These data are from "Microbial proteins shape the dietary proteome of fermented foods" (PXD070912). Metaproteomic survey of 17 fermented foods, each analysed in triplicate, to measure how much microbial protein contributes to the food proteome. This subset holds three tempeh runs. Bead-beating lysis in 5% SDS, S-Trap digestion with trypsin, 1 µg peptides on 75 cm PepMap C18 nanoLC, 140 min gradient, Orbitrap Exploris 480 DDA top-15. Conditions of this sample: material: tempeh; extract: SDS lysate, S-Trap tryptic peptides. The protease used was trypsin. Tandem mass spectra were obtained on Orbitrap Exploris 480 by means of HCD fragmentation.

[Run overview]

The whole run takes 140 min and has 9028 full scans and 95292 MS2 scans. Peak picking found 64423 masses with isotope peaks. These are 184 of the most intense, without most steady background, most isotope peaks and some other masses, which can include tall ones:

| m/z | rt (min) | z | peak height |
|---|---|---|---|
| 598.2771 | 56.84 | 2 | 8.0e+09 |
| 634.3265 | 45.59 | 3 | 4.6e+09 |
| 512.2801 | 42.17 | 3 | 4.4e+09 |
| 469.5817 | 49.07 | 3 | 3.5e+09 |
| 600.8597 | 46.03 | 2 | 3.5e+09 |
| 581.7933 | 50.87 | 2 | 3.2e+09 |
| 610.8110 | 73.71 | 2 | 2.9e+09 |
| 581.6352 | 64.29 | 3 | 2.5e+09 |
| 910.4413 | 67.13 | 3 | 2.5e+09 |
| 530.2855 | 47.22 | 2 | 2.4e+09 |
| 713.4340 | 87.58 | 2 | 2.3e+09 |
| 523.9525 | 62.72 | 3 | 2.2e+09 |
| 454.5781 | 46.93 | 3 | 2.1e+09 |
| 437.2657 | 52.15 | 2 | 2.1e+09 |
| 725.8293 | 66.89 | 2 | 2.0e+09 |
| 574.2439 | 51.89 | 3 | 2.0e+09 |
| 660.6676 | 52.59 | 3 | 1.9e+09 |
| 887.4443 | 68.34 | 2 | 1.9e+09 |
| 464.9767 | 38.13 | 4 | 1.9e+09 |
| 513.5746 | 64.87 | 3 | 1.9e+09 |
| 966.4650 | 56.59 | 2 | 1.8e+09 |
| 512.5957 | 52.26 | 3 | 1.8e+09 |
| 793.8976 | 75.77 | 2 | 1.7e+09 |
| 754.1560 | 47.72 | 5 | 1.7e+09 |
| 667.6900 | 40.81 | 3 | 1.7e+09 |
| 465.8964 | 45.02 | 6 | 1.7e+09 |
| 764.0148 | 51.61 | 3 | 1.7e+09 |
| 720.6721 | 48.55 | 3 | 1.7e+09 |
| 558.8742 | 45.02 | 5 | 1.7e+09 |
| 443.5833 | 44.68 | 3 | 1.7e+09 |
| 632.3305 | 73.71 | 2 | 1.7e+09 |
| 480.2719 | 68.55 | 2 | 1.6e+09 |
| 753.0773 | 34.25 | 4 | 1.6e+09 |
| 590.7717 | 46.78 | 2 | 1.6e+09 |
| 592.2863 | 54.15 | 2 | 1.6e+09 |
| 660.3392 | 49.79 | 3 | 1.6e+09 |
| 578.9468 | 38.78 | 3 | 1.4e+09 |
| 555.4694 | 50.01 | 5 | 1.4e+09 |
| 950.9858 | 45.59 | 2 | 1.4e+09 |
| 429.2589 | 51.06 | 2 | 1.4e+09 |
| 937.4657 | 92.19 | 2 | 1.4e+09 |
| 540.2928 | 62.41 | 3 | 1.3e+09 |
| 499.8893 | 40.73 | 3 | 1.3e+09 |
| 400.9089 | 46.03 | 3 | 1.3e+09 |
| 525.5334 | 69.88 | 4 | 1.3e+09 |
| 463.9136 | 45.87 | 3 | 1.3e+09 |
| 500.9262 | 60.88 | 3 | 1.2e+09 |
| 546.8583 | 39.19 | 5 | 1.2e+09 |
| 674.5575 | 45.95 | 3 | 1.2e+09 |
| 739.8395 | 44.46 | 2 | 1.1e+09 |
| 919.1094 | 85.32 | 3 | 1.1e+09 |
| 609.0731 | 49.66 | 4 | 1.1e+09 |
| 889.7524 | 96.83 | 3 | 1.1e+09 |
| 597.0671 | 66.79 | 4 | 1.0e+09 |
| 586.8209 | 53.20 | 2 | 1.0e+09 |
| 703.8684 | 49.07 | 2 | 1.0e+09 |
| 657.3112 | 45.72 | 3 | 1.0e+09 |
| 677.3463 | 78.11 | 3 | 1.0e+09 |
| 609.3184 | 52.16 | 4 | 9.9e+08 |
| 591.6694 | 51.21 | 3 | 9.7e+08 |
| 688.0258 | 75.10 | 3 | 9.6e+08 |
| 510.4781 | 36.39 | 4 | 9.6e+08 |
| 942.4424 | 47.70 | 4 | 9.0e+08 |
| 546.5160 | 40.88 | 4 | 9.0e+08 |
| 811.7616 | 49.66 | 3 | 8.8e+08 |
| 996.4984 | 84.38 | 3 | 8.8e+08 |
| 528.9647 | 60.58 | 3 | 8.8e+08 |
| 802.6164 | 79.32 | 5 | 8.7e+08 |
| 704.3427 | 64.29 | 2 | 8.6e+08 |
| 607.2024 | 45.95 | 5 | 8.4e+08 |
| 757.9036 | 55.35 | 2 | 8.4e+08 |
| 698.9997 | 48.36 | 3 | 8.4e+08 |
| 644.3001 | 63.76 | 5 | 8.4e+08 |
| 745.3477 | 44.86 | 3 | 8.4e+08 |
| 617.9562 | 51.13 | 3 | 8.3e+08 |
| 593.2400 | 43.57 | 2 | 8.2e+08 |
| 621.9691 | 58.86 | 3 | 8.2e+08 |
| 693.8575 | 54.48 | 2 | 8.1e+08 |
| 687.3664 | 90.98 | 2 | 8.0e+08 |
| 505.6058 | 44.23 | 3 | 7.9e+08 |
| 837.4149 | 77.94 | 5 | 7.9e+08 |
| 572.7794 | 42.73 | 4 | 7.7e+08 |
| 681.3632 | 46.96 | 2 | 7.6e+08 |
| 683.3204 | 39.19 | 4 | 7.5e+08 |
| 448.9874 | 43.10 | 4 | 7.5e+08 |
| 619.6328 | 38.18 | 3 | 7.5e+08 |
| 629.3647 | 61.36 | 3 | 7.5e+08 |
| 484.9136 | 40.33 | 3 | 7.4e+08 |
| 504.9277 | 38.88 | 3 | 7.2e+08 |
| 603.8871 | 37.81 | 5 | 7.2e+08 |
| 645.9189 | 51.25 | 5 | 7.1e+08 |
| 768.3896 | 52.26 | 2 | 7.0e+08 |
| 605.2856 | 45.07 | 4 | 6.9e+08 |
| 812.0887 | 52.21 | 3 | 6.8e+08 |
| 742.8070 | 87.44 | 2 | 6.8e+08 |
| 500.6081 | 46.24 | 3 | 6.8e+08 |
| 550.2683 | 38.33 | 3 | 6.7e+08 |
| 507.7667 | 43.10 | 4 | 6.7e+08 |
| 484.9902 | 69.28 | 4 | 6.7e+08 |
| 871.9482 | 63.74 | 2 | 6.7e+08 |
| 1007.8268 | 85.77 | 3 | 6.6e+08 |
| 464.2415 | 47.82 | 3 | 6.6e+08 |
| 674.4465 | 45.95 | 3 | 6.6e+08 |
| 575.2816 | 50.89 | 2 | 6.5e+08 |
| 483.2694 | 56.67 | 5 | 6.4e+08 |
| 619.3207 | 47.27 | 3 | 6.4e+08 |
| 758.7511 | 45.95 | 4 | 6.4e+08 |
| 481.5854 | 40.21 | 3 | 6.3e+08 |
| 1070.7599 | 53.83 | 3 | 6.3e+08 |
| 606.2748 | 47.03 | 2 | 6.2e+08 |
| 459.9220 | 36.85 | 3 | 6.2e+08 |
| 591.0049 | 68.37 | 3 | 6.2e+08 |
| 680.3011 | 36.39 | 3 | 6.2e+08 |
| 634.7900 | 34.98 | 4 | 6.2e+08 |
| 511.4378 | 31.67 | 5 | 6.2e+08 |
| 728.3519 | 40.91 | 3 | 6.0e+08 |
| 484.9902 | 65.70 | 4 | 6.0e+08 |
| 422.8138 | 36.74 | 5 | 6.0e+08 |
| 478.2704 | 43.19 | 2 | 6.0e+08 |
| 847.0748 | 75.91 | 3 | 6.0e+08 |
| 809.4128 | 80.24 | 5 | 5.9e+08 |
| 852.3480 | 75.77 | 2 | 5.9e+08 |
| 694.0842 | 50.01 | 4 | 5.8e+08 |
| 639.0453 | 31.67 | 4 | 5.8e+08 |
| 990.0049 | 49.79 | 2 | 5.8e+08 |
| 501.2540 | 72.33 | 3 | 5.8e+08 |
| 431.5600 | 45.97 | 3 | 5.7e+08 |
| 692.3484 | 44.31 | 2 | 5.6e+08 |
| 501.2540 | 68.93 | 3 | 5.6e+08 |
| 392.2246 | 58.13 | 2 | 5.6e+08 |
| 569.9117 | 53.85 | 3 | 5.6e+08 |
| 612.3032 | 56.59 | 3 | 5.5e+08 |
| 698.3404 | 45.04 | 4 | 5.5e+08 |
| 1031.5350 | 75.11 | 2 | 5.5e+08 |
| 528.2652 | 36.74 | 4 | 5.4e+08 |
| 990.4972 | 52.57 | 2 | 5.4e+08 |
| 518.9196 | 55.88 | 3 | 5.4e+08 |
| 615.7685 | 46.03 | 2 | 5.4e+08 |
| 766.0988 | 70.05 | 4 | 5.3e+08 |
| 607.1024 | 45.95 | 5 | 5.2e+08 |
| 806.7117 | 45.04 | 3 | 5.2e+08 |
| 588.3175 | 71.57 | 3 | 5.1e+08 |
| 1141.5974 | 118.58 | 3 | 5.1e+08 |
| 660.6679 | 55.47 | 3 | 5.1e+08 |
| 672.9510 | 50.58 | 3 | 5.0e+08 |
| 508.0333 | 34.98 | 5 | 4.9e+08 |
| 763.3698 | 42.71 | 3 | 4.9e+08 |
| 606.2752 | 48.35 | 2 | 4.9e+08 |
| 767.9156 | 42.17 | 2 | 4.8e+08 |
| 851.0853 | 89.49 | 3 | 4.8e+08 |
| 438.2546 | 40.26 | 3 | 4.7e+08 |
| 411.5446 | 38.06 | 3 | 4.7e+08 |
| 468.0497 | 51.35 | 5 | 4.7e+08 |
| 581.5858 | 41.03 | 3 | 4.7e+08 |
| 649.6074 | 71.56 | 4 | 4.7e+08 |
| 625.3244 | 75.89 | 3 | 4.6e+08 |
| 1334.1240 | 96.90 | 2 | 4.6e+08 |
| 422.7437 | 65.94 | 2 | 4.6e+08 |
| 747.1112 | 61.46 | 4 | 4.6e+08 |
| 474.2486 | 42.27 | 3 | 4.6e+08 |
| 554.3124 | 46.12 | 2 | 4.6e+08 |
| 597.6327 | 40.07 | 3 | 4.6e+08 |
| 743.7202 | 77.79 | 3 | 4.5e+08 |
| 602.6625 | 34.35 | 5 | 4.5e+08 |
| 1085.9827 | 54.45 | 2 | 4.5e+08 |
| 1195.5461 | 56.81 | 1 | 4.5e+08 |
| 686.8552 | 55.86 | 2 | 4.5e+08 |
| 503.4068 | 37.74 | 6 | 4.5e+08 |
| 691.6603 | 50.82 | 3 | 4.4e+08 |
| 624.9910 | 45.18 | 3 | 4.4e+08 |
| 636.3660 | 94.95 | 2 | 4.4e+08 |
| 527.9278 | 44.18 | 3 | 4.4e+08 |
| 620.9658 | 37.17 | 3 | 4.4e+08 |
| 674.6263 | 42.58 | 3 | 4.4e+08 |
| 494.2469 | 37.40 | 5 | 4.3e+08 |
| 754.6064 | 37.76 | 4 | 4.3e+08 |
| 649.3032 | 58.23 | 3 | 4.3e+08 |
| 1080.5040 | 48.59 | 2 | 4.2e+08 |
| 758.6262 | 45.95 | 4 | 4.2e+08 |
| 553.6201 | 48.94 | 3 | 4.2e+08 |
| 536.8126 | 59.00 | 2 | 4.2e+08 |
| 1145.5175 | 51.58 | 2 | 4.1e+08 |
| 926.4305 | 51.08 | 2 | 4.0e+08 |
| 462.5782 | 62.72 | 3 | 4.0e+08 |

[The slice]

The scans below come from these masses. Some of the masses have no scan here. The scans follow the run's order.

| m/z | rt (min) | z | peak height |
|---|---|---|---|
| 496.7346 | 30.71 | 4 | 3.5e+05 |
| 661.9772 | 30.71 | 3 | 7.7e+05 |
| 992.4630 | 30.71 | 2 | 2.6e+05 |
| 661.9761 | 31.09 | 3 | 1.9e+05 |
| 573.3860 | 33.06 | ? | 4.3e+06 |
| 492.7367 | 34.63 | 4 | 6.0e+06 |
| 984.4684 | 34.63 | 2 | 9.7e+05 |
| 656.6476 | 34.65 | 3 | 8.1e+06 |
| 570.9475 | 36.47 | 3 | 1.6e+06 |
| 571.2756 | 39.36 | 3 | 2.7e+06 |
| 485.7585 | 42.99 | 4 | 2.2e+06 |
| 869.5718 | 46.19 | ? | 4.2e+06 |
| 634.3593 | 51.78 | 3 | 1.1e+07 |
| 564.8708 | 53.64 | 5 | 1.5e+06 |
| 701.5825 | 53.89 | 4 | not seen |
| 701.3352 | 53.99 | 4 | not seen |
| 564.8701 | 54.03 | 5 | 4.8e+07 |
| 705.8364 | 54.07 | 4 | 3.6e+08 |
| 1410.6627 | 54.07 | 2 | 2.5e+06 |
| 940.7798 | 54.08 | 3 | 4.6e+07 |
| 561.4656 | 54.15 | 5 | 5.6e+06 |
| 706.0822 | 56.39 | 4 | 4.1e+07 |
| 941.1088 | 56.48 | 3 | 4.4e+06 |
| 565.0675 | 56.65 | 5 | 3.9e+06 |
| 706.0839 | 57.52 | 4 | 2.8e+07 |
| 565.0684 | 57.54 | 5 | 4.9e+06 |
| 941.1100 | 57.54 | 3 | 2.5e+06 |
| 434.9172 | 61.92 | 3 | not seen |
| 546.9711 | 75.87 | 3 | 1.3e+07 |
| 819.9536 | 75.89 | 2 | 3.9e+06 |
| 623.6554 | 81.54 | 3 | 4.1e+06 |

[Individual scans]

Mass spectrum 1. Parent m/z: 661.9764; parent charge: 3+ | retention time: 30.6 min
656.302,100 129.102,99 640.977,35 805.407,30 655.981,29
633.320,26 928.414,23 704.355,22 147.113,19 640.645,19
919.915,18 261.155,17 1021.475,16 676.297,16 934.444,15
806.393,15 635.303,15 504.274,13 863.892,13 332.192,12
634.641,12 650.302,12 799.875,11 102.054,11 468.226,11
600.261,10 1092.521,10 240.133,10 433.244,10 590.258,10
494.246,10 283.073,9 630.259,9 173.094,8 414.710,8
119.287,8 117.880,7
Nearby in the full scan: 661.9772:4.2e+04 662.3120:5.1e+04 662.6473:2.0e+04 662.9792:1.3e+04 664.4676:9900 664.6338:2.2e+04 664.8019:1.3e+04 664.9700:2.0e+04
Assigned peaks: [(147.11, "y1+ +K"), (261.16, "y2+ +N"), (332.19, "y3+ +A"), (433.24, "y4+ +T"), (504.27, "y5+ +A"), (633.32, "y6+ +E"), (704.36, "y7+ +A"), (805.41, "y8+ +T"), (934.44, "y9+ +E"), (1021.48, "y10+ +S"), (1092.52, "y11+ +A"), (863.89, "y16++"), (928.41, "y17++ +E"), (590.26, "b10++"), (676.30, "b12++ +TA"), (129.10, "y1-H2O+"), (240.13, "b2-H2O+"), (640.65, "precursor-CH4SO+++"), (655.98, "precursor-H2O+++"), (656.30, "precursor-NH3+++"), (173.09, "internal TA"), (102.05, "E immonium"), (640.98, "precursor-CH4SO+++ 13C")]
Candidates, best first:
* KEETKEM(ox)ASETAEATANK (confidence 99%)

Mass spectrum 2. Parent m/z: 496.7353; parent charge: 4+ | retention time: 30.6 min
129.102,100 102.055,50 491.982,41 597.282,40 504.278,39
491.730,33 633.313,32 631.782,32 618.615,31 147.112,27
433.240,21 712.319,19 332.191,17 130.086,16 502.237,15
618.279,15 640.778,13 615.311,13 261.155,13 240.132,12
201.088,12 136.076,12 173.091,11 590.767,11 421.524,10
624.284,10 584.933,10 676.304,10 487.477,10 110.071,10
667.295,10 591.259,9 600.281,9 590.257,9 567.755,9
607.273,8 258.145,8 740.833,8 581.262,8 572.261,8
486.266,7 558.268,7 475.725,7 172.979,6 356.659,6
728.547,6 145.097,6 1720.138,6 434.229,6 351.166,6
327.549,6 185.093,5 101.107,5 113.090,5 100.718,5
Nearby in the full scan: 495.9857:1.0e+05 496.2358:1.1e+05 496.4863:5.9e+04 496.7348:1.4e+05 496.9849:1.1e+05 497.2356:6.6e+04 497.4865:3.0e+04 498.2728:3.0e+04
Same neutral mass as scan 1, in a different charge state and at about the same time. Recurring here: scan 1's b10++, b12++, y1+, y2+, y3+, y4+, y5+ and y6+.
Assigned peaks: [(147.11, "y1+ +K"), (261.16, "y2+ +N"), (332.19, "y3+ +A"), (433.24, "y4+ +T"), (504.28, "y5+ +A"), (633.31, "y6+ +E"), (258.15, "b2+ +KE"), (590.26, "b10++"), (640.78, "b11++ +T"), (676.30, "b12++ +A"), (740.83, "b13++ +E"), (129.10, "y1-H2O+"), (130.09, "y1-NH3+"), (486.27, "y5-H2O+"), (615.31, "y6-H2O+"), (502.24, "y10-H2O++"), (240.13, "b2-H2O+"), (185.09, "b3-H2O++"), (581.26, "b10-H2O++"), (631.78, "b11-H2O++"), (667.30, "b12-H2O++"), (101.11, "a1+"), (102.06, "E immonium")]
Candidates, best first:
* KEETKEM(ox)ASETAEATANK (confidence 99%)

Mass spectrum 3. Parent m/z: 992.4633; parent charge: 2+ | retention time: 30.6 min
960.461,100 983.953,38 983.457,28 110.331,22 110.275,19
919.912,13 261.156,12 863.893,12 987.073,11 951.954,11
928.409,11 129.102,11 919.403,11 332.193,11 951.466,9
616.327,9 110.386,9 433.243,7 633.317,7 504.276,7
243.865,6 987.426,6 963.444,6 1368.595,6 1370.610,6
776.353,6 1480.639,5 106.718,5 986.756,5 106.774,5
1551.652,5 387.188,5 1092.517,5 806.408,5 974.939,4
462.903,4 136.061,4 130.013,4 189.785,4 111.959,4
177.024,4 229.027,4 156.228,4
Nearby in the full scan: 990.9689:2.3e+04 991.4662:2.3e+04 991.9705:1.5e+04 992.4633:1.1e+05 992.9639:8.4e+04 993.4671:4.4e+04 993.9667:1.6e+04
Same neutral mass as scan 2, at another charge and at about the same time. Recurring here: that scan's y2+, y3+, y4+, y5+ and y6+.
Assigned peaks: [(261.16, "y2+ +NK"), (332.19, "y3+ +A"), (433.24, "y4+ +T"), (504.28, "y5+ +A"), (633.32, "y6+ +E"), (1092.52, "y11+"), (1368.60, "y13+ +EM(ox)"), (863.89, "y16++ +ETK"), (928.41, "y17++ +E"), (387.19, "b3+ +KEE"), (616.33, "b5+ +TK"), (963.44, "b8+ +EM(ox)A"), (1480.64, "b13+"), (776.35, "b14++ +A"), (919.40, "b17++ +TAN"), (129.10, "y1-H2O+"), (919.91, "y17-NH3++"), (960.46, "precursor-CH4SO++"), (983.46, "precursor-H2O++"), (983.95, "precursor-NH3++")]
Candidates, best first:
* KEETKEM(ox)ASETAEATANK (confidence 99%)

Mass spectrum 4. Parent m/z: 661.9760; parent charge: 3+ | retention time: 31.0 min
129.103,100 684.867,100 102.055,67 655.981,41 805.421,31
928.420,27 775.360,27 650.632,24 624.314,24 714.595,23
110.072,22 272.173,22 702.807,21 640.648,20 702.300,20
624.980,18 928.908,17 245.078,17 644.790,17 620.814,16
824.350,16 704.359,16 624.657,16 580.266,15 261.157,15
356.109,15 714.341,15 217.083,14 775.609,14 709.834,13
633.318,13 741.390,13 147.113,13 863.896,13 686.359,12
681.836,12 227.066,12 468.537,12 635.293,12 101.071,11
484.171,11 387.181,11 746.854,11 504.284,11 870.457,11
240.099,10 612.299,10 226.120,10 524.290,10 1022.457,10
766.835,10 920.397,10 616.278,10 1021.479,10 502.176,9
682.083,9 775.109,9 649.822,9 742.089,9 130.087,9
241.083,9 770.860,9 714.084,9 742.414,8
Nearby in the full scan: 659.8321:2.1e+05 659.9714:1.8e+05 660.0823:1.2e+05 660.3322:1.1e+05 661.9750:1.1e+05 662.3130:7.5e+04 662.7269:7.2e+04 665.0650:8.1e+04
The same precursor as scan 1 and at about the same time. Recurring here: that scan's y1+, y2+, y5+, y6+, y7+, y10+, y16++ and y17++.
Assigned peaks: [(147.11, "y1+ +K"), (261.16, "y2+ +N"), (504.28, "y5+ +ATA"), (633.32, "y6+ +E"), (704.36, "y7+ +A"), (1021.48, "y10+ +SET"), (863.90, "y16++"), (928.42, "y17++ +E"), (129.10, "y1-H2O+"), (130.09, "y1-NH3+"), (640.65, "precursor-CH4SO+++"), (655.98, "precursor-H2O+++"), (102.06, "E immonium")]
Candidates, best first:
* KEETKEM(ox)ASETAEATANK (confidence 99%)

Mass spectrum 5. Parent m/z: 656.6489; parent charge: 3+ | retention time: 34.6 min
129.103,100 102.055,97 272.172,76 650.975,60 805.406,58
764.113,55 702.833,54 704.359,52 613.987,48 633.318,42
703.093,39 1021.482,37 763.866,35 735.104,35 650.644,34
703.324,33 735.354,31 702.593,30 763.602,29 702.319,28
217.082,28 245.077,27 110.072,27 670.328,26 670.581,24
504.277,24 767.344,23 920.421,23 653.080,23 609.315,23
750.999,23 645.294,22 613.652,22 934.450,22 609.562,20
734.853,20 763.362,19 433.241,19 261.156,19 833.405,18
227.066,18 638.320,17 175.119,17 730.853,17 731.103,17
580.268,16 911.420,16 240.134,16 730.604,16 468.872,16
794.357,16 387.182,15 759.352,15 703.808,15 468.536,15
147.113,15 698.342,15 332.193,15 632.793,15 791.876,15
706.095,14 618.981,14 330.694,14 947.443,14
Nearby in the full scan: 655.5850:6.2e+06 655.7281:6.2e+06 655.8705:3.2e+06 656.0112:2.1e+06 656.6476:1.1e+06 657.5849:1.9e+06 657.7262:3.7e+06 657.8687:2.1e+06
Against scan 4, the neutral mass is about 15.98 Da lighter. Shared peaks include that scan's y1+, y2+, y5+, y6+, y7+ and y10+. Moved by the same mass, divided by the ion's charge: scan 4's y17++ to 920.42.
Assigned peaks: [(147.11, "y1+ +K"), (261.16, "y2+ +N"), (332.19, "y3+ +A"), (433.24, "y4+ +T"), (504.28, "y5+ +A"), (633.32, "y6+ +E"), (704.36, "y7+ +A"), (805.41, "y8+ +T"), (934.45, "y9+ +E"), (1021.48, "y10+ +S"), (920.42, "y17++"), (947.44, "b8+"), (632.79, "b11++ +SET"), (911.42, "b17++"), (129.10, "y1-H2O+"), (240.13, "b2-H2O+"), (759.35, "b14-H2O++"), (650.64, "precursor-H2O+++"), (650.98, "precursor-NH3+++"), (102.06, "E immonium")]
Candidates, best first:
* KEETKEMASETAEATANK (confidence 99%)

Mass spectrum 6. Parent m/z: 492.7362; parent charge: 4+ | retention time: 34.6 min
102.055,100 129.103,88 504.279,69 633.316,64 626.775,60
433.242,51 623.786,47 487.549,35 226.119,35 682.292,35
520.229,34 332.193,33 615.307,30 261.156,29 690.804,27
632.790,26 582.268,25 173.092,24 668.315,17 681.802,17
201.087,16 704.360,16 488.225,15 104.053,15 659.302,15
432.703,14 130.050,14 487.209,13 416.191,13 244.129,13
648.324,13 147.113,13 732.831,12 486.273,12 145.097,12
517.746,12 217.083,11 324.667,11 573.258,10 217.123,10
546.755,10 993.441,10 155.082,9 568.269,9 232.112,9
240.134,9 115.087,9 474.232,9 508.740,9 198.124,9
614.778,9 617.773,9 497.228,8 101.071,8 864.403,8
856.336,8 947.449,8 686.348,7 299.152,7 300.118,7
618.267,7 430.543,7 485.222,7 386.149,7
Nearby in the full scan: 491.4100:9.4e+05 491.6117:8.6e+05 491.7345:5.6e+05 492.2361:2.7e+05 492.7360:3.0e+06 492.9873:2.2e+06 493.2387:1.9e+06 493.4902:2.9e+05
The same neutral mass as scan 5, at another charge and at about the same time. Recurring here: that scan's b11++, y1+, y2+, y3+, y4+, y5+, y6+ and y7+.
Assigned peaks: [(147.11, "y1+ +K"), (261.16, "y2+ +N"), (332.19, "y3+ +A"), (433.24, "y4+ +T"), (217.12, "y4++"), (504.28, "y5+ +A"), (633.32, "y6+ +E"), (704.36, "y7+ +A"), (546.76, "y11++"), (947.45, "b8+"), (474.23, "b8++"), (517.75, "b9++ +S"), (582.27, "b10++ +E"), (632.79, "b11++ +T"), (668.32, "b12++ +A"), (732.83, "b13++ +E"), (129.10, "y1-H2O+"), (244.13, "y2-NH3+"), (486.27, "y5-H2O+"), (615.31, "y6-H2O+"), (686.35, "y7-H2O+"), (240.13, "b2-H2O+"), (508.74, "b9-H2O++"), (573.26, "b10-H2O++"), (623.79, "b11-H2O++"), (659.30, "b12-H2O++"), (145.10, "internal TA-CO"), (155.08, "internal TA-H2O"), (173.09, "internal TA"), (201.09, "internal AE"), (217.08, "internal SE"), (102.06, "E immonium"), (104.05, "M immonium")]
Candidates, best first:
* KEETKEMASETAEATANK (confidence 99%)

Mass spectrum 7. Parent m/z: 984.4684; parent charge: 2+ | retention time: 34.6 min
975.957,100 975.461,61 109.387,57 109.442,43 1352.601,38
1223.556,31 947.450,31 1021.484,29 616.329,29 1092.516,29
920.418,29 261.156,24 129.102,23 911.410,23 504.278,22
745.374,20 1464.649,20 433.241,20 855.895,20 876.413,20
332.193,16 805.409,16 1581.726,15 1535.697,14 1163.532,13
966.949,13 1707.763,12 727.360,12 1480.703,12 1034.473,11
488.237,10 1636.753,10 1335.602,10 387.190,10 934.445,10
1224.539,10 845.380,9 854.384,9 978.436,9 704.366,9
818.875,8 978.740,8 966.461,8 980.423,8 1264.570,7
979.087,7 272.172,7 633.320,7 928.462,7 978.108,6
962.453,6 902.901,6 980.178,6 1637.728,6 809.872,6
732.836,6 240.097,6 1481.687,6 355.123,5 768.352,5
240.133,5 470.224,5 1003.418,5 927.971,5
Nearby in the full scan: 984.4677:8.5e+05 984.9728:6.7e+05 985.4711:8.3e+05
The same neutral mass as scan 5, in a different charge state and at about the same time. The peaks in common include that scan's y4+, y5+, y6+, y7+, y8+, y9+, y10+ and y17++.
Assigned peaks: [(261.16, "y2+ +NK"), (332.19, "y3+ +A"), (433.24, "y4+ +T"), (504.28, "y5+ +A"), (633.32, "y6+ +E"), (704.37, "y7+ +A"), (805.41, "y8+ +T"), (934.45, "y9+ +E"), (1021.48, "y10+ +S"), (1092.52, "y11+ +A"), (1223.56, "y12+ +M"), (1352.60, "y13+ +E"), (1480.70, "y14+ +K"), (1581.73, "y15+ +T"), (855.90, "y16++ +E"), (920.42, "y17++ +E"), (387.19, "b3+ +KEE"), (488.24, "b4+ +T"), (616.33, "b5+ +K"), (745.37, "b6+ +E"), (876.41, "b7+ +M"), (947.45, "b8+ +A"), (1034.47, "b9+ +S"), (1163.53, "b10+ +E"), (1264.57, "b11+ +T"), (1335.60, "b12+ +A"), (1464.65, "b13+ +E"), (732.84, "b13++"), (1535.70, "b14+ +A"), (768.35, "b14++"), (1636.75, "b15+ +T"), (818.88, "b15++"), (1707.76, "b16+ +A"), (854.38, "b16++"), (911.41, "b17++ +N"), (129.10, "y1-H2O+"), (240.13, "b2-H2O+"), (470.22, "b4-H2O+"), (727.36, "b6-H2O+"), (809.87, "b15-H2O++"), (845.38, "b16-H2O++"), (902.90, "b17-NH3++"), (975.46, "precursor-H2O++"), (975.96, "precursor-NH3++")]
Candidates, best first:
* KEETKEMASETAEATANK (confidence 99%)

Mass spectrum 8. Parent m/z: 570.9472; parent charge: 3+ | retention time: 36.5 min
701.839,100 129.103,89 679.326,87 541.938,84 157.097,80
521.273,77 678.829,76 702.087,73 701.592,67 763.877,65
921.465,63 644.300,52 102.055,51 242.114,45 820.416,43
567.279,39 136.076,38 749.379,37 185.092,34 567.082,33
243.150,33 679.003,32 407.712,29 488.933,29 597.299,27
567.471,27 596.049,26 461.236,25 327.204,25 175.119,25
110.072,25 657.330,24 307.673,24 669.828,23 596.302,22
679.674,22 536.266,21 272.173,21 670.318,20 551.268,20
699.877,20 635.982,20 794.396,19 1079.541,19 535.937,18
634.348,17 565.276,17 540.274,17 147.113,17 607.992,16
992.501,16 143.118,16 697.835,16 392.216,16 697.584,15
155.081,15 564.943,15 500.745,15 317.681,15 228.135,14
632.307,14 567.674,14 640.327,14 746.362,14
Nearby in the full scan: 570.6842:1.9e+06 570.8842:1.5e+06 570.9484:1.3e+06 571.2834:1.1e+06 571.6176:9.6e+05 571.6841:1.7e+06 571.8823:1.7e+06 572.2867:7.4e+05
Assigned peaks: [(147.11, "y1+ +K"), (392.22, "y4+ +TGS"), (634.35, "y6+ +NK"), (317.68, "y6++"), (749.38, "y7+ +D"), (820.42, "y8+ +A"), (921.47, "y9+ +T"), (461.24, "y9++"), (992.50, "y10+ +A"), (1079.54, "y11+ +S"), (540.27, "y11++"), (597.30, "y12++ +N"), (678.83, "y13++ +Y"), (763.88, "y15++ +GI"), (541.94, "y16+++ +P"), (185.09, "b2+ +SP"), (242.11, "b3+ +G"), (632.31, "b6+ +IYN"), (129.10, "y1-H2O+"), (669.83, "y13-H2O++"), (670.32, "y13-NH3++"), (701.84, "b14-H2O++"), (157.10, "a2+"), (564.94, "precursor-H2O+++"), (565.28, "precursor-NH3+++"), (136.08, "Y immonium"), (679.33, "y13++ 13C")]
Candidates, best first:
* SPGIYNSATADNKTGSK (confidence 99%)

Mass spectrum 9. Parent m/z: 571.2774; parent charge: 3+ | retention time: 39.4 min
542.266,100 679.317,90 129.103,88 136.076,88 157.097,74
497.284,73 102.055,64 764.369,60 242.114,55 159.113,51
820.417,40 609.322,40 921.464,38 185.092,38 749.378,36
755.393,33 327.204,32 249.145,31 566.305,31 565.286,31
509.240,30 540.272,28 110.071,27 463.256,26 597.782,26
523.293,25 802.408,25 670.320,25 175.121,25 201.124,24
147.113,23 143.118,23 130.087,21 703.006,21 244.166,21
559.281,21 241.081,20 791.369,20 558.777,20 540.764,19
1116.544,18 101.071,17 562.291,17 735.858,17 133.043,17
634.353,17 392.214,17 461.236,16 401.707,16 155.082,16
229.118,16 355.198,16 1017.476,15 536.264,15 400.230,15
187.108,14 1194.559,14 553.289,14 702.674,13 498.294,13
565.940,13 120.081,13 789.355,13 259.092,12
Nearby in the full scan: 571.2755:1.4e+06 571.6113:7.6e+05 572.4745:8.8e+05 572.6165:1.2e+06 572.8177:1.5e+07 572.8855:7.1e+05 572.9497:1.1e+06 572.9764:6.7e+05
Relative to scan 8, the neutral mass is about 0.99 Da heavier. Shared peaks include scan 8's y1+, y4+, y6+, y7+, y8+, y9+, y9++ and y11++. Moved by the same mass, divided by the ion's charge: scan 8's y12++ to 597.78, y13++ to 679.32, y15++ to 764.37, y16+++ to 542.27.
Assigned peaks: [(147.11, "y1+ +K"), (392.21, "y4+ +TGS"), (634.35, "y6+ +NK"), (749.38, "y7+ +D"), (820.42, "y8+ +A"), (921.46, "y9+ +T"), (461.24, "y9++"), (540.27, "y11++ +SA"), (1194.56, "y12+ +N(deam)"), (597.78, "y12++"), (679.32, "y13++ +Y"), (735.86, "y14++ +I"), (764.37, "y15++ +G"), (542.27, "y16+++ +P"), (185.09, "b2+ +SP"), (242.11, "b3+ +G"), (355.20, "b4+ +I"), (129.10, "y1-H2O+"), (130.09, "y1-NH3+"), (802.41, "y8-H2O+"), (401.71, "y8-H2O++"), (157.10, "a2+"), (327.20, "a4+"), (155.08, "internal PG"), (136.08, "Y immonium")]
Candidates, best first:
* SPGIYN(deam)SATADNKTGSK (confidence 95%)

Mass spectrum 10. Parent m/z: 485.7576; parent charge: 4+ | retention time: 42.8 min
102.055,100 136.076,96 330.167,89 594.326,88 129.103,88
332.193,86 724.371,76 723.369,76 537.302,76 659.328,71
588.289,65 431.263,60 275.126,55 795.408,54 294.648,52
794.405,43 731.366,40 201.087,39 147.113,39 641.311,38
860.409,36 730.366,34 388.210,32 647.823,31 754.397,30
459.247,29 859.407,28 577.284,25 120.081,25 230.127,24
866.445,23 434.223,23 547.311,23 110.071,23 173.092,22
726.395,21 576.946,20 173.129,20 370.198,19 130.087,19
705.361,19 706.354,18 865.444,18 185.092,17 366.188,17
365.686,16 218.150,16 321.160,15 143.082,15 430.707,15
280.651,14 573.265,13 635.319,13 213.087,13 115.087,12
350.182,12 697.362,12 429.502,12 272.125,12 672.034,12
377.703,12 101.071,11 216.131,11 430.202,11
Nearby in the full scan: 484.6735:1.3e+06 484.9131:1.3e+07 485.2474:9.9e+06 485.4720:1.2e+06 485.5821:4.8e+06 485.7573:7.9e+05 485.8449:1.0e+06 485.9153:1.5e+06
Assigned peaks: [(147.11, "y1+ +K"), (218.15, "y2+ +A"), (434.22, "y4+ +TD"), (547.31, "y5+ +L"), (647.82, "b12++"), (697.36, "b13++ +V"), (129.10, "y1-H2O+"), (130.09, "y1-NH3+"), (173.13, "a2+"), (110.07, "H immonium")]
Candidates, best first:
* TVSHSHKTTLSDVLTDAK (confidence 90%)
Likely interfering peptide: HHLAEAAEYVGQK/3 at m/z 484.91, with b2+ 275.13, y3+ 332.19, b3+ 388.21, y4+ 431.26, b4+ 459.25, b5+ 588.29, y5+ 594.33, b6+ 659.33, y6+ 723.37, b7+ 730.37, y7+ 794.41, b8+ 859.41, y8+ 865.44

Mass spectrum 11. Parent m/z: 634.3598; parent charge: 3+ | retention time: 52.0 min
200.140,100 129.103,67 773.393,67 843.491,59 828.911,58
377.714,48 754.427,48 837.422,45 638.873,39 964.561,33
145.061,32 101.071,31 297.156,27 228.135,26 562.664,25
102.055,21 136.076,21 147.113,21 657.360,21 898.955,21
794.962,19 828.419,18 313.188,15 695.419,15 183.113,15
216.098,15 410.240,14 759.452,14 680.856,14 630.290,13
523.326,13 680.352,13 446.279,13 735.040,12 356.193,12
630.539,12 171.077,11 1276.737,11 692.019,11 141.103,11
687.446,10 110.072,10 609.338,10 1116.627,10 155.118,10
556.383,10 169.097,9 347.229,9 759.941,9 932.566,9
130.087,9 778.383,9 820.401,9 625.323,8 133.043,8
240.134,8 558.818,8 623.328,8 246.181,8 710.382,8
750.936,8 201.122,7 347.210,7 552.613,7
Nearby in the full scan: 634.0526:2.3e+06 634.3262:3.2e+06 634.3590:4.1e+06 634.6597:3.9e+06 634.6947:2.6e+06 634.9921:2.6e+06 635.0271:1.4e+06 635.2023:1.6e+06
Assigned peaks: [(657.36, "y6+"), (754.43, "y7+ +P"), (377.71, "y7++"), (964.56, "y9+ +PL"), (1276.74, "y12+ +PSK"), (638.87, "y12++"), (695.42, "y13++ +L"), (759.45, "y14++ +Q"), (794.96, "y15++ +A"), (843.49, "y16++ +P"), (562.66, "y16+++"), (145.06, "b2+ +SG"), (216.10, "b3+ +A"), (625.32, "b7+"), (750.94, "y14-NH3++"), (240.13, "internal APA"), (297.16, "internal PAQ"), (313.19, "internal AQL"), (410.24, "internal PAQL"), (523.33, "internal PSKPL"), (101.07, "Q immonium")]
Candidates, best first:
* SGAPAQLPSKPLPPSQAVR (confidence 99%)
Likely interfering peptide: NLQGENEGEDKGAIVTVK/3 at m/z 634.33, with y1+ 147.11, b2+ 228.14, y2+ 246.18, y3+ 347.23, b3+ 356.19, y7+ 687.45, y11+ 1116.63

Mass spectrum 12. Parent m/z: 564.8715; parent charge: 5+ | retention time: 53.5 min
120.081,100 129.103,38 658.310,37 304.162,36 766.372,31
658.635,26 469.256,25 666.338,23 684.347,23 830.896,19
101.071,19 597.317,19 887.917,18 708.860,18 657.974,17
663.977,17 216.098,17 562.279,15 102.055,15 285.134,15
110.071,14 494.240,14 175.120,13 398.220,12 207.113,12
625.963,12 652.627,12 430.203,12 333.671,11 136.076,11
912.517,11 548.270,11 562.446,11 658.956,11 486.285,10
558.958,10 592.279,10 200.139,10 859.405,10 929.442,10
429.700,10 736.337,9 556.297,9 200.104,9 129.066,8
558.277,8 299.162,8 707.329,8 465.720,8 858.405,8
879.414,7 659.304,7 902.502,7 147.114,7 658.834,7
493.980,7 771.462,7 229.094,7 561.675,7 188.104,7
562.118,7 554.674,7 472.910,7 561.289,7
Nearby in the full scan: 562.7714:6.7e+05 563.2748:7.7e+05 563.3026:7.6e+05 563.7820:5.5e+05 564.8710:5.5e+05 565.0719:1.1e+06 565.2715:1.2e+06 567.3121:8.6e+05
Assigned peaks: [(175.12, "y1+ +R"), (304.16, "y2+ +E"), (708.86, "y12++"), (472.91, "y12+++"), (766.37, "y13++ +D"), (830.90, "y14++ +E"), (887.92, "y15++ +N"), (592.28, "y15+++"), (625.96, "y16+++ +T"), (663.98, "y17+++ +N"), (285.13, "b2+ +HF"), (398.22, "b3+ +L"), (469.26, "b4+ +A"), (597.32, "b5+ +Q"), (299.16, "b5++"), (684.35, "b6+ +S"), (929.44, "y16-H2O++"), (666.34, "b6-H2O+"), (333.67, "b6-H2O++"), (188.10, "internal QS-CO"), (200.10, "internal AQ"), (216.10, "internal QS"), (101.07, "Q immonium"), (102.06, "E immonium"), (110.07, "H immonium"), (120.08, "F immonium")]
Candidates, best first:
* HFLAQSFNTNEDTAEKLRSPDDER (confidence 99%)

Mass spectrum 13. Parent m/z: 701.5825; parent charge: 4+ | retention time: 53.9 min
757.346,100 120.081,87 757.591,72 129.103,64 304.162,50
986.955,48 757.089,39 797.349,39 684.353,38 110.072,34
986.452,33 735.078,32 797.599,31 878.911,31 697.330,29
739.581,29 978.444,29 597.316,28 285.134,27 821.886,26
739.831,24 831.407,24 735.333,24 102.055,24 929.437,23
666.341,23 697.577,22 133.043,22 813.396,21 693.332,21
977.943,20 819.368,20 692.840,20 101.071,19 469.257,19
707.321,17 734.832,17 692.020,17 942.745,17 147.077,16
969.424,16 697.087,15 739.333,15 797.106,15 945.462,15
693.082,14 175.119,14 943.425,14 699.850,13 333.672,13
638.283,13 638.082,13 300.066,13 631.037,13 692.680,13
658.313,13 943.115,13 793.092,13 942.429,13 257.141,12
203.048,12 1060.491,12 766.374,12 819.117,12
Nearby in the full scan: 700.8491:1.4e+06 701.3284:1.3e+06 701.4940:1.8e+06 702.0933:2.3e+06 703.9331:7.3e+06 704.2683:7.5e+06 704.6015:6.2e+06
Assigned peaks: [(175.12, "y1+ +R"), (304.16, "y2+ +E"), (766.37, "y13++"), (986.96, "y17++"), (658.31, "y17+++"), (1060.49, "y18++ +F"), (707.32, "y18+++"), (285.13, "b2+ +HF"), (469.26, "b4+ +LA"), (597.32, "b5+ +Q"), (684.35, "b6+ +S"), (831.41, "b7+ +F"), (945.46, "b8+ +N"), (699.85, "y12-H2O++"), (821.89, "y14-H2O++"), (977.94, "y17-H2O++"), (978.44, "y17-NH3++"), (666.34, "b6-H2O+"), (333.67, "b6-H2O++"), (813.40, "b7-H2O+"), (257.14, "a2+"), (697.09, "precursor-H2O++++"), (697.33, "precursor-NH3++++"), (101.07, "Q immonium"), (102.06, "E immonium"), (110.07, "H immonium"), (120.08, "F immonium"), (697.58, "precursor-NH3++++ 13C")]
Candidates, best first:
* HFLAQSFNTN(-nh3)EDTAEKLRSPDDER (confidence 30%)
* HFLAQSFN(-nh3)TNEDTAEKLRSPDDER (confidence 5%)
The peaks do not settle the modification site.

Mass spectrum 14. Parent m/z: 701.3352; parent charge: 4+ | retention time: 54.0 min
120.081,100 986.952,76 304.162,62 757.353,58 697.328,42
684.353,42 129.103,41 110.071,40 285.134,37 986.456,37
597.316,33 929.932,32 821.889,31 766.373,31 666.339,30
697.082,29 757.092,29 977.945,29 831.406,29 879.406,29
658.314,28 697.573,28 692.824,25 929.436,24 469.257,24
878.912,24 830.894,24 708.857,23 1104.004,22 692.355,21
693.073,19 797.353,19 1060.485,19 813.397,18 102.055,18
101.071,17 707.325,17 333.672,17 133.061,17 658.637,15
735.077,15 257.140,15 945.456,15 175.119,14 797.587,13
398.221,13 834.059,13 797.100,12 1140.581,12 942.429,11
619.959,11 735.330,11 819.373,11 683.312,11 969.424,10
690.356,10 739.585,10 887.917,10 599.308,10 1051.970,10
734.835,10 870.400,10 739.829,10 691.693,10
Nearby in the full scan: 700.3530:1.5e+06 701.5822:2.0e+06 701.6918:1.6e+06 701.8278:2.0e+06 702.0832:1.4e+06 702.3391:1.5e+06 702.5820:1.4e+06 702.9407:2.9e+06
Assigned peaks: none made
Candidates, best first: no confident match

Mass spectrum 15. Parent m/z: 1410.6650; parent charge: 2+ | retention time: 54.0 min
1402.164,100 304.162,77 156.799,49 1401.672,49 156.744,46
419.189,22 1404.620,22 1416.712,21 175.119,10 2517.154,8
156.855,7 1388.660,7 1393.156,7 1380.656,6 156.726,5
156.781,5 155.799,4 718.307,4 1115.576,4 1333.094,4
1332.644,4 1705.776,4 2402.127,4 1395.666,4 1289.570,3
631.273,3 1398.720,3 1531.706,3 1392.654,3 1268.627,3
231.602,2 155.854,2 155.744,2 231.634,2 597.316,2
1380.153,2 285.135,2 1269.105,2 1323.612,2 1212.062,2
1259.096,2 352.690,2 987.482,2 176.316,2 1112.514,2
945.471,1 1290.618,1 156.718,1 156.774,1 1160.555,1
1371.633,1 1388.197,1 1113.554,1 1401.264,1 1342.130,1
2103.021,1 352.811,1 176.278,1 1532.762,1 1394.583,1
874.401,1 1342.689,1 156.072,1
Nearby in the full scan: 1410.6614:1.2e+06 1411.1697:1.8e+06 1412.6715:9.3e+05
The same neutral mass as scan 12, at another charge and at about the same time. Recurring here: that scan's b2+, b5+, y1+ and y2+.
Assigned peaks: [(175.12, "y1+ +R"), (304.16, "y2+ +E"), (419.19, "y3+ +D"), (631.27, "y5+ +PD"), (718.31, "y6+ +S"), (874.40, "y7+ +R"), (987.48, "y8+ +L"), (1115.58, "y9+ +K"), (1416.71, "y12+ +TAE"), (1531.71, "y13+ +D"), (1112.51, "y19++"), (1212.06, "y21++ +AQ"), (1342.13, "y23++ +FL"), (285.14, "b2+ +HF"), (597.32, "b5+ +LAQ"), (945.47, "b8+ +SFN"), (1160.56, "b10+ +TN"), (1289.57, "b11+ +E"), (1404.62, "b12+ +D"), (1705.78, "b15+ +TAE"), (2103.02, "b18+ +KLR"), (2402.13, "b21+ +SPD"), (2517.15, "b22+ +D"), (1259.10, "b22++"), (1323.61, "b23++ +E"), (1398.72, "y12-H2O+"), (1401.67, "precursor-H2O++"), (1402.16, "precursor-NH3++")]
Candidates, best first:
* HFLAQSFNTNEDTAEKLRSPDDER (confidence 99%)

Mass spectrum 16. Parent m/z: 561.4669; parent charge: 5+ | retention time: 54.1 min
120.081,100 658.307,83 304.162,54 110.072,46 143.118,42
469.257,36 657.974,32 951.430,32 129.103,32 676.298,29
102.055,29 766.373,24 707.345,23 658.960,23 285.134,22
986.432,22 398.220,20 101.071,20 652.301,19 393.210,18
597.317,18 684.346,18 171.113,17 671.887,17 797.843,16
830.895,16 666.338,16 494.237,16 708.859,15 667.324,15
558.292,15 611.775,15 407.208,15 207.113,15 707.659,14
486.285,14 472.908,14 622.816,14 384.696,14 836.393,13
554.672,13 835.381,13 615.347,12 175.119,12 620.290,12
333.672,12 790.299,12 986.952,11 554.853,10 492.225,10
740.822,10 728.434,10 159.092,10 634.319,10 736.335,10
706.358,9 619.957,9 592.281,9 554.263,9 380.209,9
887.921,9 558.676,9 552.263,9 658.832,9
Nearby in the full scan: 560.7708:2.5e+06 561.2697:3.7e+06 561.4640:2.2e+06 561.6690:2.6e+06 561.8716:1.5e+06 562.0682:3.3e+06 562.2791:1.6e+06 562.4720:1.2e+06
Relative to scan 15, the neutral mass is about 17.02 Da lighter. Recurring here: that scan's b2+, b5+, y1+ and y2+.
Assigned peaks: [(175.12, "y1+ +R"), (304.16, "y2+ +E"), (558.29, "y9++"), (622.82, "y10++ +E"), (708.86, "y12++ +TA"), (472.91, "y12+++"), (766.37, "y13++ +D"), (830.90, "y14++ +E"), (554.26, "y14+++"), (887.92, "y15++ +N"), (592.28, "y15+++"), (986.95, "y17++ +N(-nh3)T"), (658.31, "y17+++"), (736.34, "y19+++ +SF"), (285.13, "b2+ +HF"), (398.22, "b3+ +L"), (469.26, "b4+ +A"), (597.32, "b5+ +Q"), (684.35, "b6+ +S"), (380.21, "b3-H2O+"), (666.34, "b6-H2O+"), (667.32, "b6-NH3+"), (333.67, "b6-H2O++"), (407.21, "b7-H2O++"), (101.07, "Q immonium"), (102.06, "E immonium"), (110.07, "H immonium"), (120.08, "F immonium")]
Candidates, best first:
* HFLAQSFN(-nh3)TNEDTAEKLRSPDDER (confidence 65%)
* HFLAQSFNTN(-nh3)EDTAEKLRSPDDER (confidence 5%)
The peaks do not settle the modification site.

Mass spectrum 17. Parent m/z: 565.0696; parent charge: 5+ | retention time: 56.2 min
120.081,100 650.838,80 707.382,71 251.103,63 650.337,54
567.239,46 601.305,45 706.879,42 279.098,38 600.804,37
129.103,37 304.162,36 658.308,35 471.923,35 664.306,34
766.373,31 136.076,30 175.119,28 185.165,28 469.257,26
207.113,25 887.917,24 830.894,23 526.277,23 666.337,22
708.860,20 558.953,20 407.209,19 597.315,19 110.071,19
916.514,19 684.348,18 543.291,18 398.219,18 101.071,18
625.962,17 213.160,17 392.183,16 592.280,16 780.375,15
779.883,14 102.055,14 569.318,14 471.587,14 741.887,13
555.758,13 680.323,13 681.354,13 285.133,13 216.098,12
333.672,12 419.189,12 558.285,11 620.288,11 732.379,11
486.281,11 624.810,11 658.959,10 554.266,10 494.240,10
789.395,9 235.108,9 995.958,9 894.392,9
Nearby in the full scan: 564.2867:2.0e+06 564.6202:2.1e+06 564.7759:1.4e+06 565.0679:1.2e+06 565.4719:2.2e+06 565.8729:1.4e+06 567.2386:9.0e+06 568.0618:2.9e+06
Compared with scan 12, the neutral mass is about 0.99 Da heavier. Recurring here: scan 12's y1+, y2+, y12++, y13++, y14++, y15++, y15+++ and y16+++. Moved by the same mass, divided by the ion's charge: scan 12's y17+++ to 664.31.
Assigned peaks: [(175.12, "y1+ +R"), (304.16, "y2+ +E"), (419.19, "y3+ +D"), (708.86, "y12++"), (766.37, "y13++ +D"), (830.89, "y14++ +E"), (554.27, "y14+++"), (887.92, "y15++ +N"), (592.28, "y15+++"), (625.96, "y16+++ +T"), (995.96, "y17++ +N(deam)"), (664.31, "y17+++"), (285.13, "b2+ +HF"), (398.22, "b3+ +L"), (469.26, "b4+ +A"), (597.32, "b5+ +Q"), (684.35, "b6+ +S"), (666.34, "b6-H2O+"), (333.67, "b6-H2O++"), (407.21, "b7-H2O++"), (569.32, "a5+"), (101.07, "Q immonium"), (102.06, "E immonium"), (110.07, "H immonium"), (120.08, "F immonium")]
Candidates, best first:
* HFLAQSFN(deam)TNEDTAEKLRSPDDER (confidence 60%)
* HFLAQSFNTNEDTAEKLRSPDDER with an M+1 precursor (confidence 30%)
The extra dalton could be deamidation or an isotope peak.

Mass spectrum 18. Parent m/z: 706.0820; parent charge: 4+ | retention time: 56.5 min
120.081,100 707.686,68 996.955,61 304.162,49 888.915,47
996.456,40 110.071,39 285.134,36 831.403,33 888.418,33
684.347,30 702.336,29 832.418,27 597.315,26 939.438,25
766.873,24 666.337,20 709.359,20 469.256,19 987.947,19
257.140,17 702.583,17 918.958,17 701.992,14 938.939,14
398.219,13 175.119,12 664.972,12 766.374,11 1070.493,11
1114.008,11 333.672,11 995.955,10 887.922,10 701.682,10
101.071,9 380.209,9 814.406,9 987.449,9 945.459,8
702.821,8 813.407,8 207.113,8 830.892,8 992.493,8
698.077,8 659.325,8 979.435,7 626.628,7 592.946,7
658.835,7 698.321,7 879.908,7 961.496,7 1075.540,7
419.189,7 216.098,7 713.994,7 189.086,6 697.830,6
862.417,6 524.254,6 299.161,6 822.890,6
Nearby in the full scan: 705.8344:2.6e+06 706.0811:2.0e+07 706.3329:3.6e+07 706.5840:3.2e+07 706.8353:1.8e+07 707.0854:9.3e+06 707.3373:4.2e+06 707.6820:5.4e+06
Relative to scan 12, the neutral mass is about 0.98 Da heavier. Shared peaks include scan 12's b4+, b5+, b5++, b6+, y1+, y2+, y13++ and y14++.
Assigned peaks: [(175.12, "y1+ +R"), (304.16, "y2+ +E"), (419.19, "y3+ +D"), (766.37, "y13++"), (830.89, "y14++ +E"), (995.96, "y17++ +NTN(deam)"), (285.13, "b2+ +HF"), (398.22, "b3+ +L"), (469.26, "b4+ +A"), (597.32, "b5+ +Q"), (299.16, "b5++"), (684.35, "b6+ +S"), (945.46, "b8+ +FN"), (380.21, "b3-H2O+"), (666.34, "b6-H2O+"), (333.67, "b6-H2O++"), (813.41, "b7-H2O+"), (257.14, "a2+"), (216.10, "internal QS"), (101.07, "Q immonium"), (110.07, "H immonium"), (120.08, "F immonium")]
Candidates, best first:
* HFLAQSFNTN(deam)EDTAEKLRSPDDER (confidence 85%)

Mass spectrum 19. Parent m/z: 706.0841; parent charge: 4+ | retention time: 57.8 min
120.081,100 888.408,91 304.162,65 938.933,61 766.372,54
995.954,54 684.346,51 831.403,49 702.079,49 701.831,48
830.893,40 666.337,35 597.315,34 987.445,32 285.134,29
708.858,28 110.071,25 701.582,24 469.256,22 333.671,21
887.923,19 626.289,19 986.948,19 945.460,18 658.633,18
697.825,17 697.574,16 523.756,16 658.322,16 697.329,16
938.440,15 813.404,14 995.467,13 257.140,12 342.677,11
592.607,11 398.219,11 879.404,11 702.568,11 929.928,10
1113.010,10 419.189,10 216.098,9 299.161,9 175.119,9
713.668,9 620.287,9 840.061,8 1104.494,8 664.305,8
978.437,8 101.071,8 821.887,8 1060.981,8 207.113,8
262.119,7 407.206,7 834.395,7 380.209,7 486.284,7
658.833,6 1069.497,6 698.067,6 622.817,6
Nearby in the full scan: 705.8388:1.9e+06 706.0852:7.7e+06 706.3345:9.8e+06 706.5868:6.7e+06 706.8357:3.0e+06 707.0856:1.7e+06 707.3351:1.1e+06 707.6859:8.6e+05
Same precursor as scan 18. Recurring here: scan 18's b6+, b8+, y1+, y2+, y3+, y13++, y14++ and y17++.
Assigned peaks: [(175.12, "y1+ +R"), (304.16, "y2+ +E"), (419.19, "y3+ +D"), (622.82, "y10++"), (708.86, "y12++ +TA"), (766.37, "y13++ +D"), (830.89, "y14++ +E"), (888.41, "y15++ +N(deam)"), (592.61, "y15+++"), (938.93, "y16++ +T"), (626.29, "y16+++"), (995.95, "y17++ +N"), (664.31, "y17+++"), (1113.01, "y19++ +SF"), (285.13, "b2+ +HF"), (398.22, "b3+ +L"), (469.26, "b4+ +A"), (597.32, "b5+ +Q"), (299.16, "b5++"), (684.35, "b6+ +S"), (342.68, "b6++"), (945.46, "b8+ +FN"), (523.76, "b9++ +T"), (840.06, "b22+++"), (821.89, "y14-H2O++"), (879.40, "y15-H2O++"), (929.93, "y16-H2O++"), (986.95, "y17-H2O++"), (987.45, "y17-NH3++"), (1060.98, "y18-NH3++"), (1104.49, "y19-NH3++"), (380.21, "b3-H2O+"), (666.34, "b6-H2O+"), (333.67, "b6-H2O++"), (813.40, "b7-H2O+"), (407.21, "b7-H2O++"), (257.14, "a2+"), (701.58, "precursor-H2O++++"), (701.83, "precursor-NH3++++"), (216.10, "internal QS"), (262.12, "internal FN"), (101.07, "Q immonium"), (110.07, "H immonium"), (120.08, "F immonium"), (702.08, "precursor-NH3++++ 13C")]
Candidates, best first:
* HFLAQSFNTN(deam)EDTAEKLRSPDDER (confidence 95%)

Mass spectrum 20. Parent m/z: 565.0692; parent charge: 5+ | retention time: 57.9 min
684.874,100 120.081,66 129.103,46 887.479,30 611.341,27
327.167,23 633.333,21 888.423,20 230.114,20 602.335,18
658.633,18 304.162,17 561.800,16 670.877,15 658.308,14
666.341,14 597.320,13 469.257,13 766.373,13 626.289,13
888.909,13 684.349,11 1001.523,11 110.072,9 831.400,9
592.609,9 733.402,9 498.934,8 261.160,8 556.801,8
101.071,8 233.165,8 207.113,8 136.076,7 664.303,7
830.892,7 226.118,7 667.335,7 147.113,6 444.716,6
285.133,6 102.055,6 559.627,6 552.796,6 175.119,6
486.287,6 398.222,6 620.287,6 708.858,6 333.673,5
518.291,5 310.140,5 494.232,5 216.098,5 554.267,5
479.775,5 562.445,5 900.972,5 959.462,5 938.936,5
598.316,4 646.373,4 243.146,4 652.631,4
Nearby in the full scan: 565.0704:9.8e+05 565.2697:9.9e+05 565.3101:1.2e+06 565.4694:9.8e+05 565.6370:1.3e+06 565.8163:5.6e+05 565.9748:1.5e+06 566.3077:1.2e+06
Same neutral mass as scan 19, in a different charge state and at about the same time. The peaks in common include scan 19's y12++, y13++, y14++, y15++, y15+++, y16++, y16+++ and y17+++.
Assigned peaks: [(175.12, "y1+ +R"), (304.16, "y2+ +E"), (708.86, "y12++"), (766.37, "y13++ +D"), (830.89, "y14++ +E"), (554.27, "y14+++"), (888.42, "y15++ +N(deam)"), (592.61, "y15+++"), (938.94, "y16++ +T"), (626.29, "y16+++"), (664.30, "y17+++ +N"), (285.13, "b2+ +HF"), (398.22, "b3+ +L"), (469.26, "b4+ +A"), (597.32, "b5+ +Q"), (684.35, "b6+ +S"), (666.34, "b6-H2O+"), (333.67, "b6-H2O++"), (101.07, "Q immonium"), (102.06, "E immonium"), (110.07, "H immonium"), (120.08, "F immonium"), (831.40, "y14++ 13C")]
Candidates, best first:
* HFLAQSFNTN(deam)EDTAEKLRSPDDER (confidence 90%)

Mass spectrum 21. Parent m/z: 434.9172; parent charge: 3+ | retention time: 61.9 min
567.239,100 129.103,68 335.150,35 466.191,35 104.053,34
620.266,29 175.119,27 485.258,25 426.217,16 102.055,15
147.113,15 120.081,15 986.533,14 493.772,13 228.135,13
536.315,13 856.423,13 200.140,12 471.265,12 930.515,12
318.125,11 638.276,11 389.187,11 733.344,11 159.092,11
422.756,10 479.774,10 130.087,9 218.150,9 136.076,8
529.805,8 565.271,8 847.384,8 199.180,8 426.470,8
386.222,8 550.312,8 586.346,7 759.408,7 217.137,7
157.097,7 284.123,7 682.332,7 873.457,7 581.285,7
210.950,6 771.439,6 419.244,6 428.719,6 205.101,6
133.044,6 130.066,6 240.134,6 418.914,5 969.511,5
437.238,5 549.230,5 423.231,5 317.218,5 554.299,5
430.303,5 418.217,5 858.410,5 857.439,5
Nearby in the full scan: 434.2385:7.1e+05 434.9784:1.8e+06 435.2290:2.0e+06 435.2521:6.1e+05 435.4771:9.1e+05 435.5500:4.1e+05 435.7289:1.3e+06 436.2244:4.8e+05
Assigned peaks: [(147.11, "y1+ +K"), (218.15, "y2+ +A"), (317.22, "y3+ +V"), (430.30, "y4+ +L"), (930.52, "y8+"), (529.81, "y9++ +K"), (586.35, "y10++ +L"), (986.53, "b8+"), (493.77, "b8++"), (129.10, "y1-H2O+"), (130.09, "y1-NH3+"), (200.14, "y2-H2O+"), (856.42, "b7-NH3+"), (485.26, "b8-NH3++"), (217.14, "a2+"), (102.06, "E immonium"), (104.05, "M immonium")]
Candidates, best first:
* MLKLEEELVAK (confidence 99%)
Likely interfering peptide: KMEKELINLATMC(cam)R/4 at m/z 434.98, with y1+ 175.12, y2+ 335.15, b3+ 389.19, y3+ 466.19, y4+ 567.24, y5+ 638.28, b6+ 759.41

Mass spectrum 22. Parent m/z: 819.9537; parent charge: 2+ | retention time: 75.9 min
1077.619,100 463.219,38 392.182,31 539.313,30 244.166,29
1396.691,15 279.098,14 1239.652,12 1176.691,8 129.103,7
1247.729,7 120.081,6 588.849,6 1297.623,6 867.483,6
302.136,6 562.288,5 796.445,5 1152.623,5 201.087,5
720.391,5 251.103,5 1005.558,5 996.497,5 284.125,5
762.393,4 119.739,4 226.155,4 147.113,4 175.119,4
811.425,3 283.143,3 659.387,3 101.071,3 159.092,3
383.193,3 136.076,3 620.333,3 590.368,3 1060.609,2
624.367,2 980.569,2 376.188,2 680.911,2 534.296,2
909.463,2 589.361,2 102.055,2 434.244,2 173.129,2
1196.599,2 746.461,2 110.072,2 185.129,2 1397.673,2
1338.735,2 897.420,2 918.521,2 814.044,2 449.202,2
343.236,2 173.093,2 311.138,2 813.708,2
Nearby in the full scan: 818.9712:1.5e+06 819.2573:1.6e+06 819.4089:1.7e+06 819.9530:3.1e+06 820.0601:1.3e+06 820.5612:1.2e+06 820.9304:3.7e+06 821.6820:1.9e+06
Assigned peaks: [(175.12, "y1+ +R"), (659.39, "y6+"), (796.45, "y7+ +H"), (867.48, "y8+ +A"), (434.24, "y8++"), (980.57, "y9+ +I"), (1077.62, "y10+ +P"), (539.31, "y10++"), (1176.69, "y11+ +V"), (588.85, "y11++"), (1247.73, "y12+ +A"), (624.37, "y12++"), (680.91, "y13++ +L"), (279.10, "b2+ +DY"), (392.18, "b3+ +L"), (463.22, "b4+ +A"), (562.29, "b5+ +V"), (251.10, "a2+"), (534.30, "a5+"), (185.13, "internal LA"), (110.07, "H immonium"), (136.08, "Y immonium")]
Candidates, best first:
* DYLAVPIAHNVSLAR (confidence 99%)

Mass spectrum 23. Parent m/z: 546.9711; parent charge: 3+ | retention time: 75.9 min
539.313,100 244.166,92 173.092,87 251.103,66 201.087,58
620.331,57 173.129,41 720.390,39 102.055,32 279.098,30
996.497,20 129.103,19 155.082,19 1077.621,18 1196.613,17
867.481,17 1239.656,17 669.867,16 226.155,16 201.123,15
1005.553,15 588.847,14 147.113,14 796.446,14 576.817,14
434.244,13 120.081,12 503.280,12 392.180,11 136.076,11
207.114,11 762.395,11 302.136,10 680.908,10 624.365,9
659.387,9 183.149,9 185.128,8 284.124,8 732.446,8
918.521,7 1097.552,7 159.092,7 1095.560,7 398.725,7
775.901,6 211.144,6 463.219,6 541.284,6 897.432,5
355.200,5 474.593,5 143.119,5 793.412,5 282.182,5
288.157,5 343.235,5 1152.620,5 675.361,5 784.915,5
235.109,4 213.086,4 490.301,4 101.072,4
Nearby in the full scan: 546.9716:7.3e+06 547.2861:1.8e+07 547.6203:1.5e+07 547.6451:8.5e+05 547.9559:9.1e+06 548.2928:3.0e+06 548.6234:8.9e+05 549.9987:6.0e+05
Same neutral mass as scan 22, in a different charge state and at about the same time. The peaks in common include that scan's y7+, y8+, y8++, y10+, y10++, y11++, y12++ and y13++.
Assigned peaks: [(659.39, "y6+"), (796.45, "y7+ +H"), (398.73, "y7++"), (867.48, "y8+ +A"), (434.24, "y8++"), (1077.62, "y10+ +PI"), (539.31, "y10++"), (588.85, "y11++ +V"), (624.37, "y12++ +A"), (680.91, "y13++ +L"), (279.10, "b2+ +DY"), (392.18, "b3+ +L"), (463.22, "b4+ +A"), (251.10, "a2+"), (282.18, "internal PIA"), (136.08, "Y immonium")]
Candidates, best first:
* DYLAVPIAHNVSLAR (confidence 99%)

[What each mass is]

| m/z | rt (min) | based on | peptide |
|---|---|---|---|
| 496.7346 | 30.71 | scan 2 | KEETKEM(ox)ASETAEATANK |
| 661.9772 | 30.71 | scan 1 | KEETKEM(ox)ASETAEATANK |
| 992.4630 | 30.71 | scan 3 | KEETKEM(ox)ASETAEATANK |
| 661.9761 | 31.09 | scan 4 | KEETKEM(ox)ASETAEATANK |
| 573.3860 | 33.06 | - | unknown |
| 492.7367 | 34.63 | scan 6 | KEETKEMASETAEATANK |
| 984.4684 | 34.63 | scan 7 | KEETKEMASETAEATANK |
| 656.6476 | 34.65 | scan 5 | KEETKEMASETAEATANK |
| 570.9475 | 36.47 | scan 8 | SPGIYNSATADNKTGSK |
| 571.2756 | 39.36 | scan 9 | SPGIYN(deam)SATADNKTGSK |
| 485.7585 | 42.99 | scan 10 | TVSHSHKTTLSDVLTDAK |
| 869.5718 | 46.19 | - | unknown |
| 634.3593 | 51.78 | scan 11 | SGAPAQLPSKPLPPSQAVR |
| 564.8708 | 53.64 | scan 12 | HFLAQSFNTNEDTAEKLRSPDDER |
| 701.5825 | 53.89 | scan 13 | HFLAQSFNTN(-nh3)EDTAEKLRSPDDER (only a guess) |
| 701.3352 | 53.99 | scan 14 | unknown |
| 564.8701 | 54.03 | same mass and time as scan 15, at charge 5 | HFLAQSFNTNEDTAEKLRSPDDER |
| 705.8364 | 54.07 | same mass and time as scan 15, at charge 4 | HFLAQSFNTNEDTAEKLRSPDDER |
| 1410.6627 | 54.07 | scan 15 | HFLAQSFNTNEDTAEKLRSPDDER |
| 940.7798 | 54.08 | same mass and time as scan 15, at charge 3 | HFLAQSFNTNEDTAEKLRSPDDER |
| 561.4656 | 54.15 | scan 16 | HFLAQSFN(-nh3)TNEDTAEKLRSPDDER (uncertain) |
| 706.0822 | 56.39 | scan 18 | HFLAQSFNTN(deam)EDTAEKLRSPDDER |
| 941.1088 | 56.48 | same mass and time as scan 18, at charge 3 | HFLAQSFNTN(deam)EDTAEKLRSPDDER |
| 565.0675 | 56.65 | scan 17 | HFLAQSFN(deam)TNEDTAEKLRSPDDER (uncertain) |
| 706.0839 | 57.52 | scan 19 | HFLAQSFNTN(deam)EDTAEKLRSPDDER |
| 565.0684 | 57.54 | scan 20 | HFLAQSFNTN(deam)EDTAEKLRSPDDER |
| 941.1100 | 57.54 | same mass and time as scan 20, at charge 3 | HFLAQSFNTN(deam)EDTAEKLRSPDDER |
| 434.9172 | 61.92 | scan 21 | MLKLEEELVAK |
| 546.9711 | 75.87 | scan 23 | DYLAVPIAHNVSLAR |
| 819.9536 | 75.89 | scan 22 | DYLAVPIAHNVSLAR |
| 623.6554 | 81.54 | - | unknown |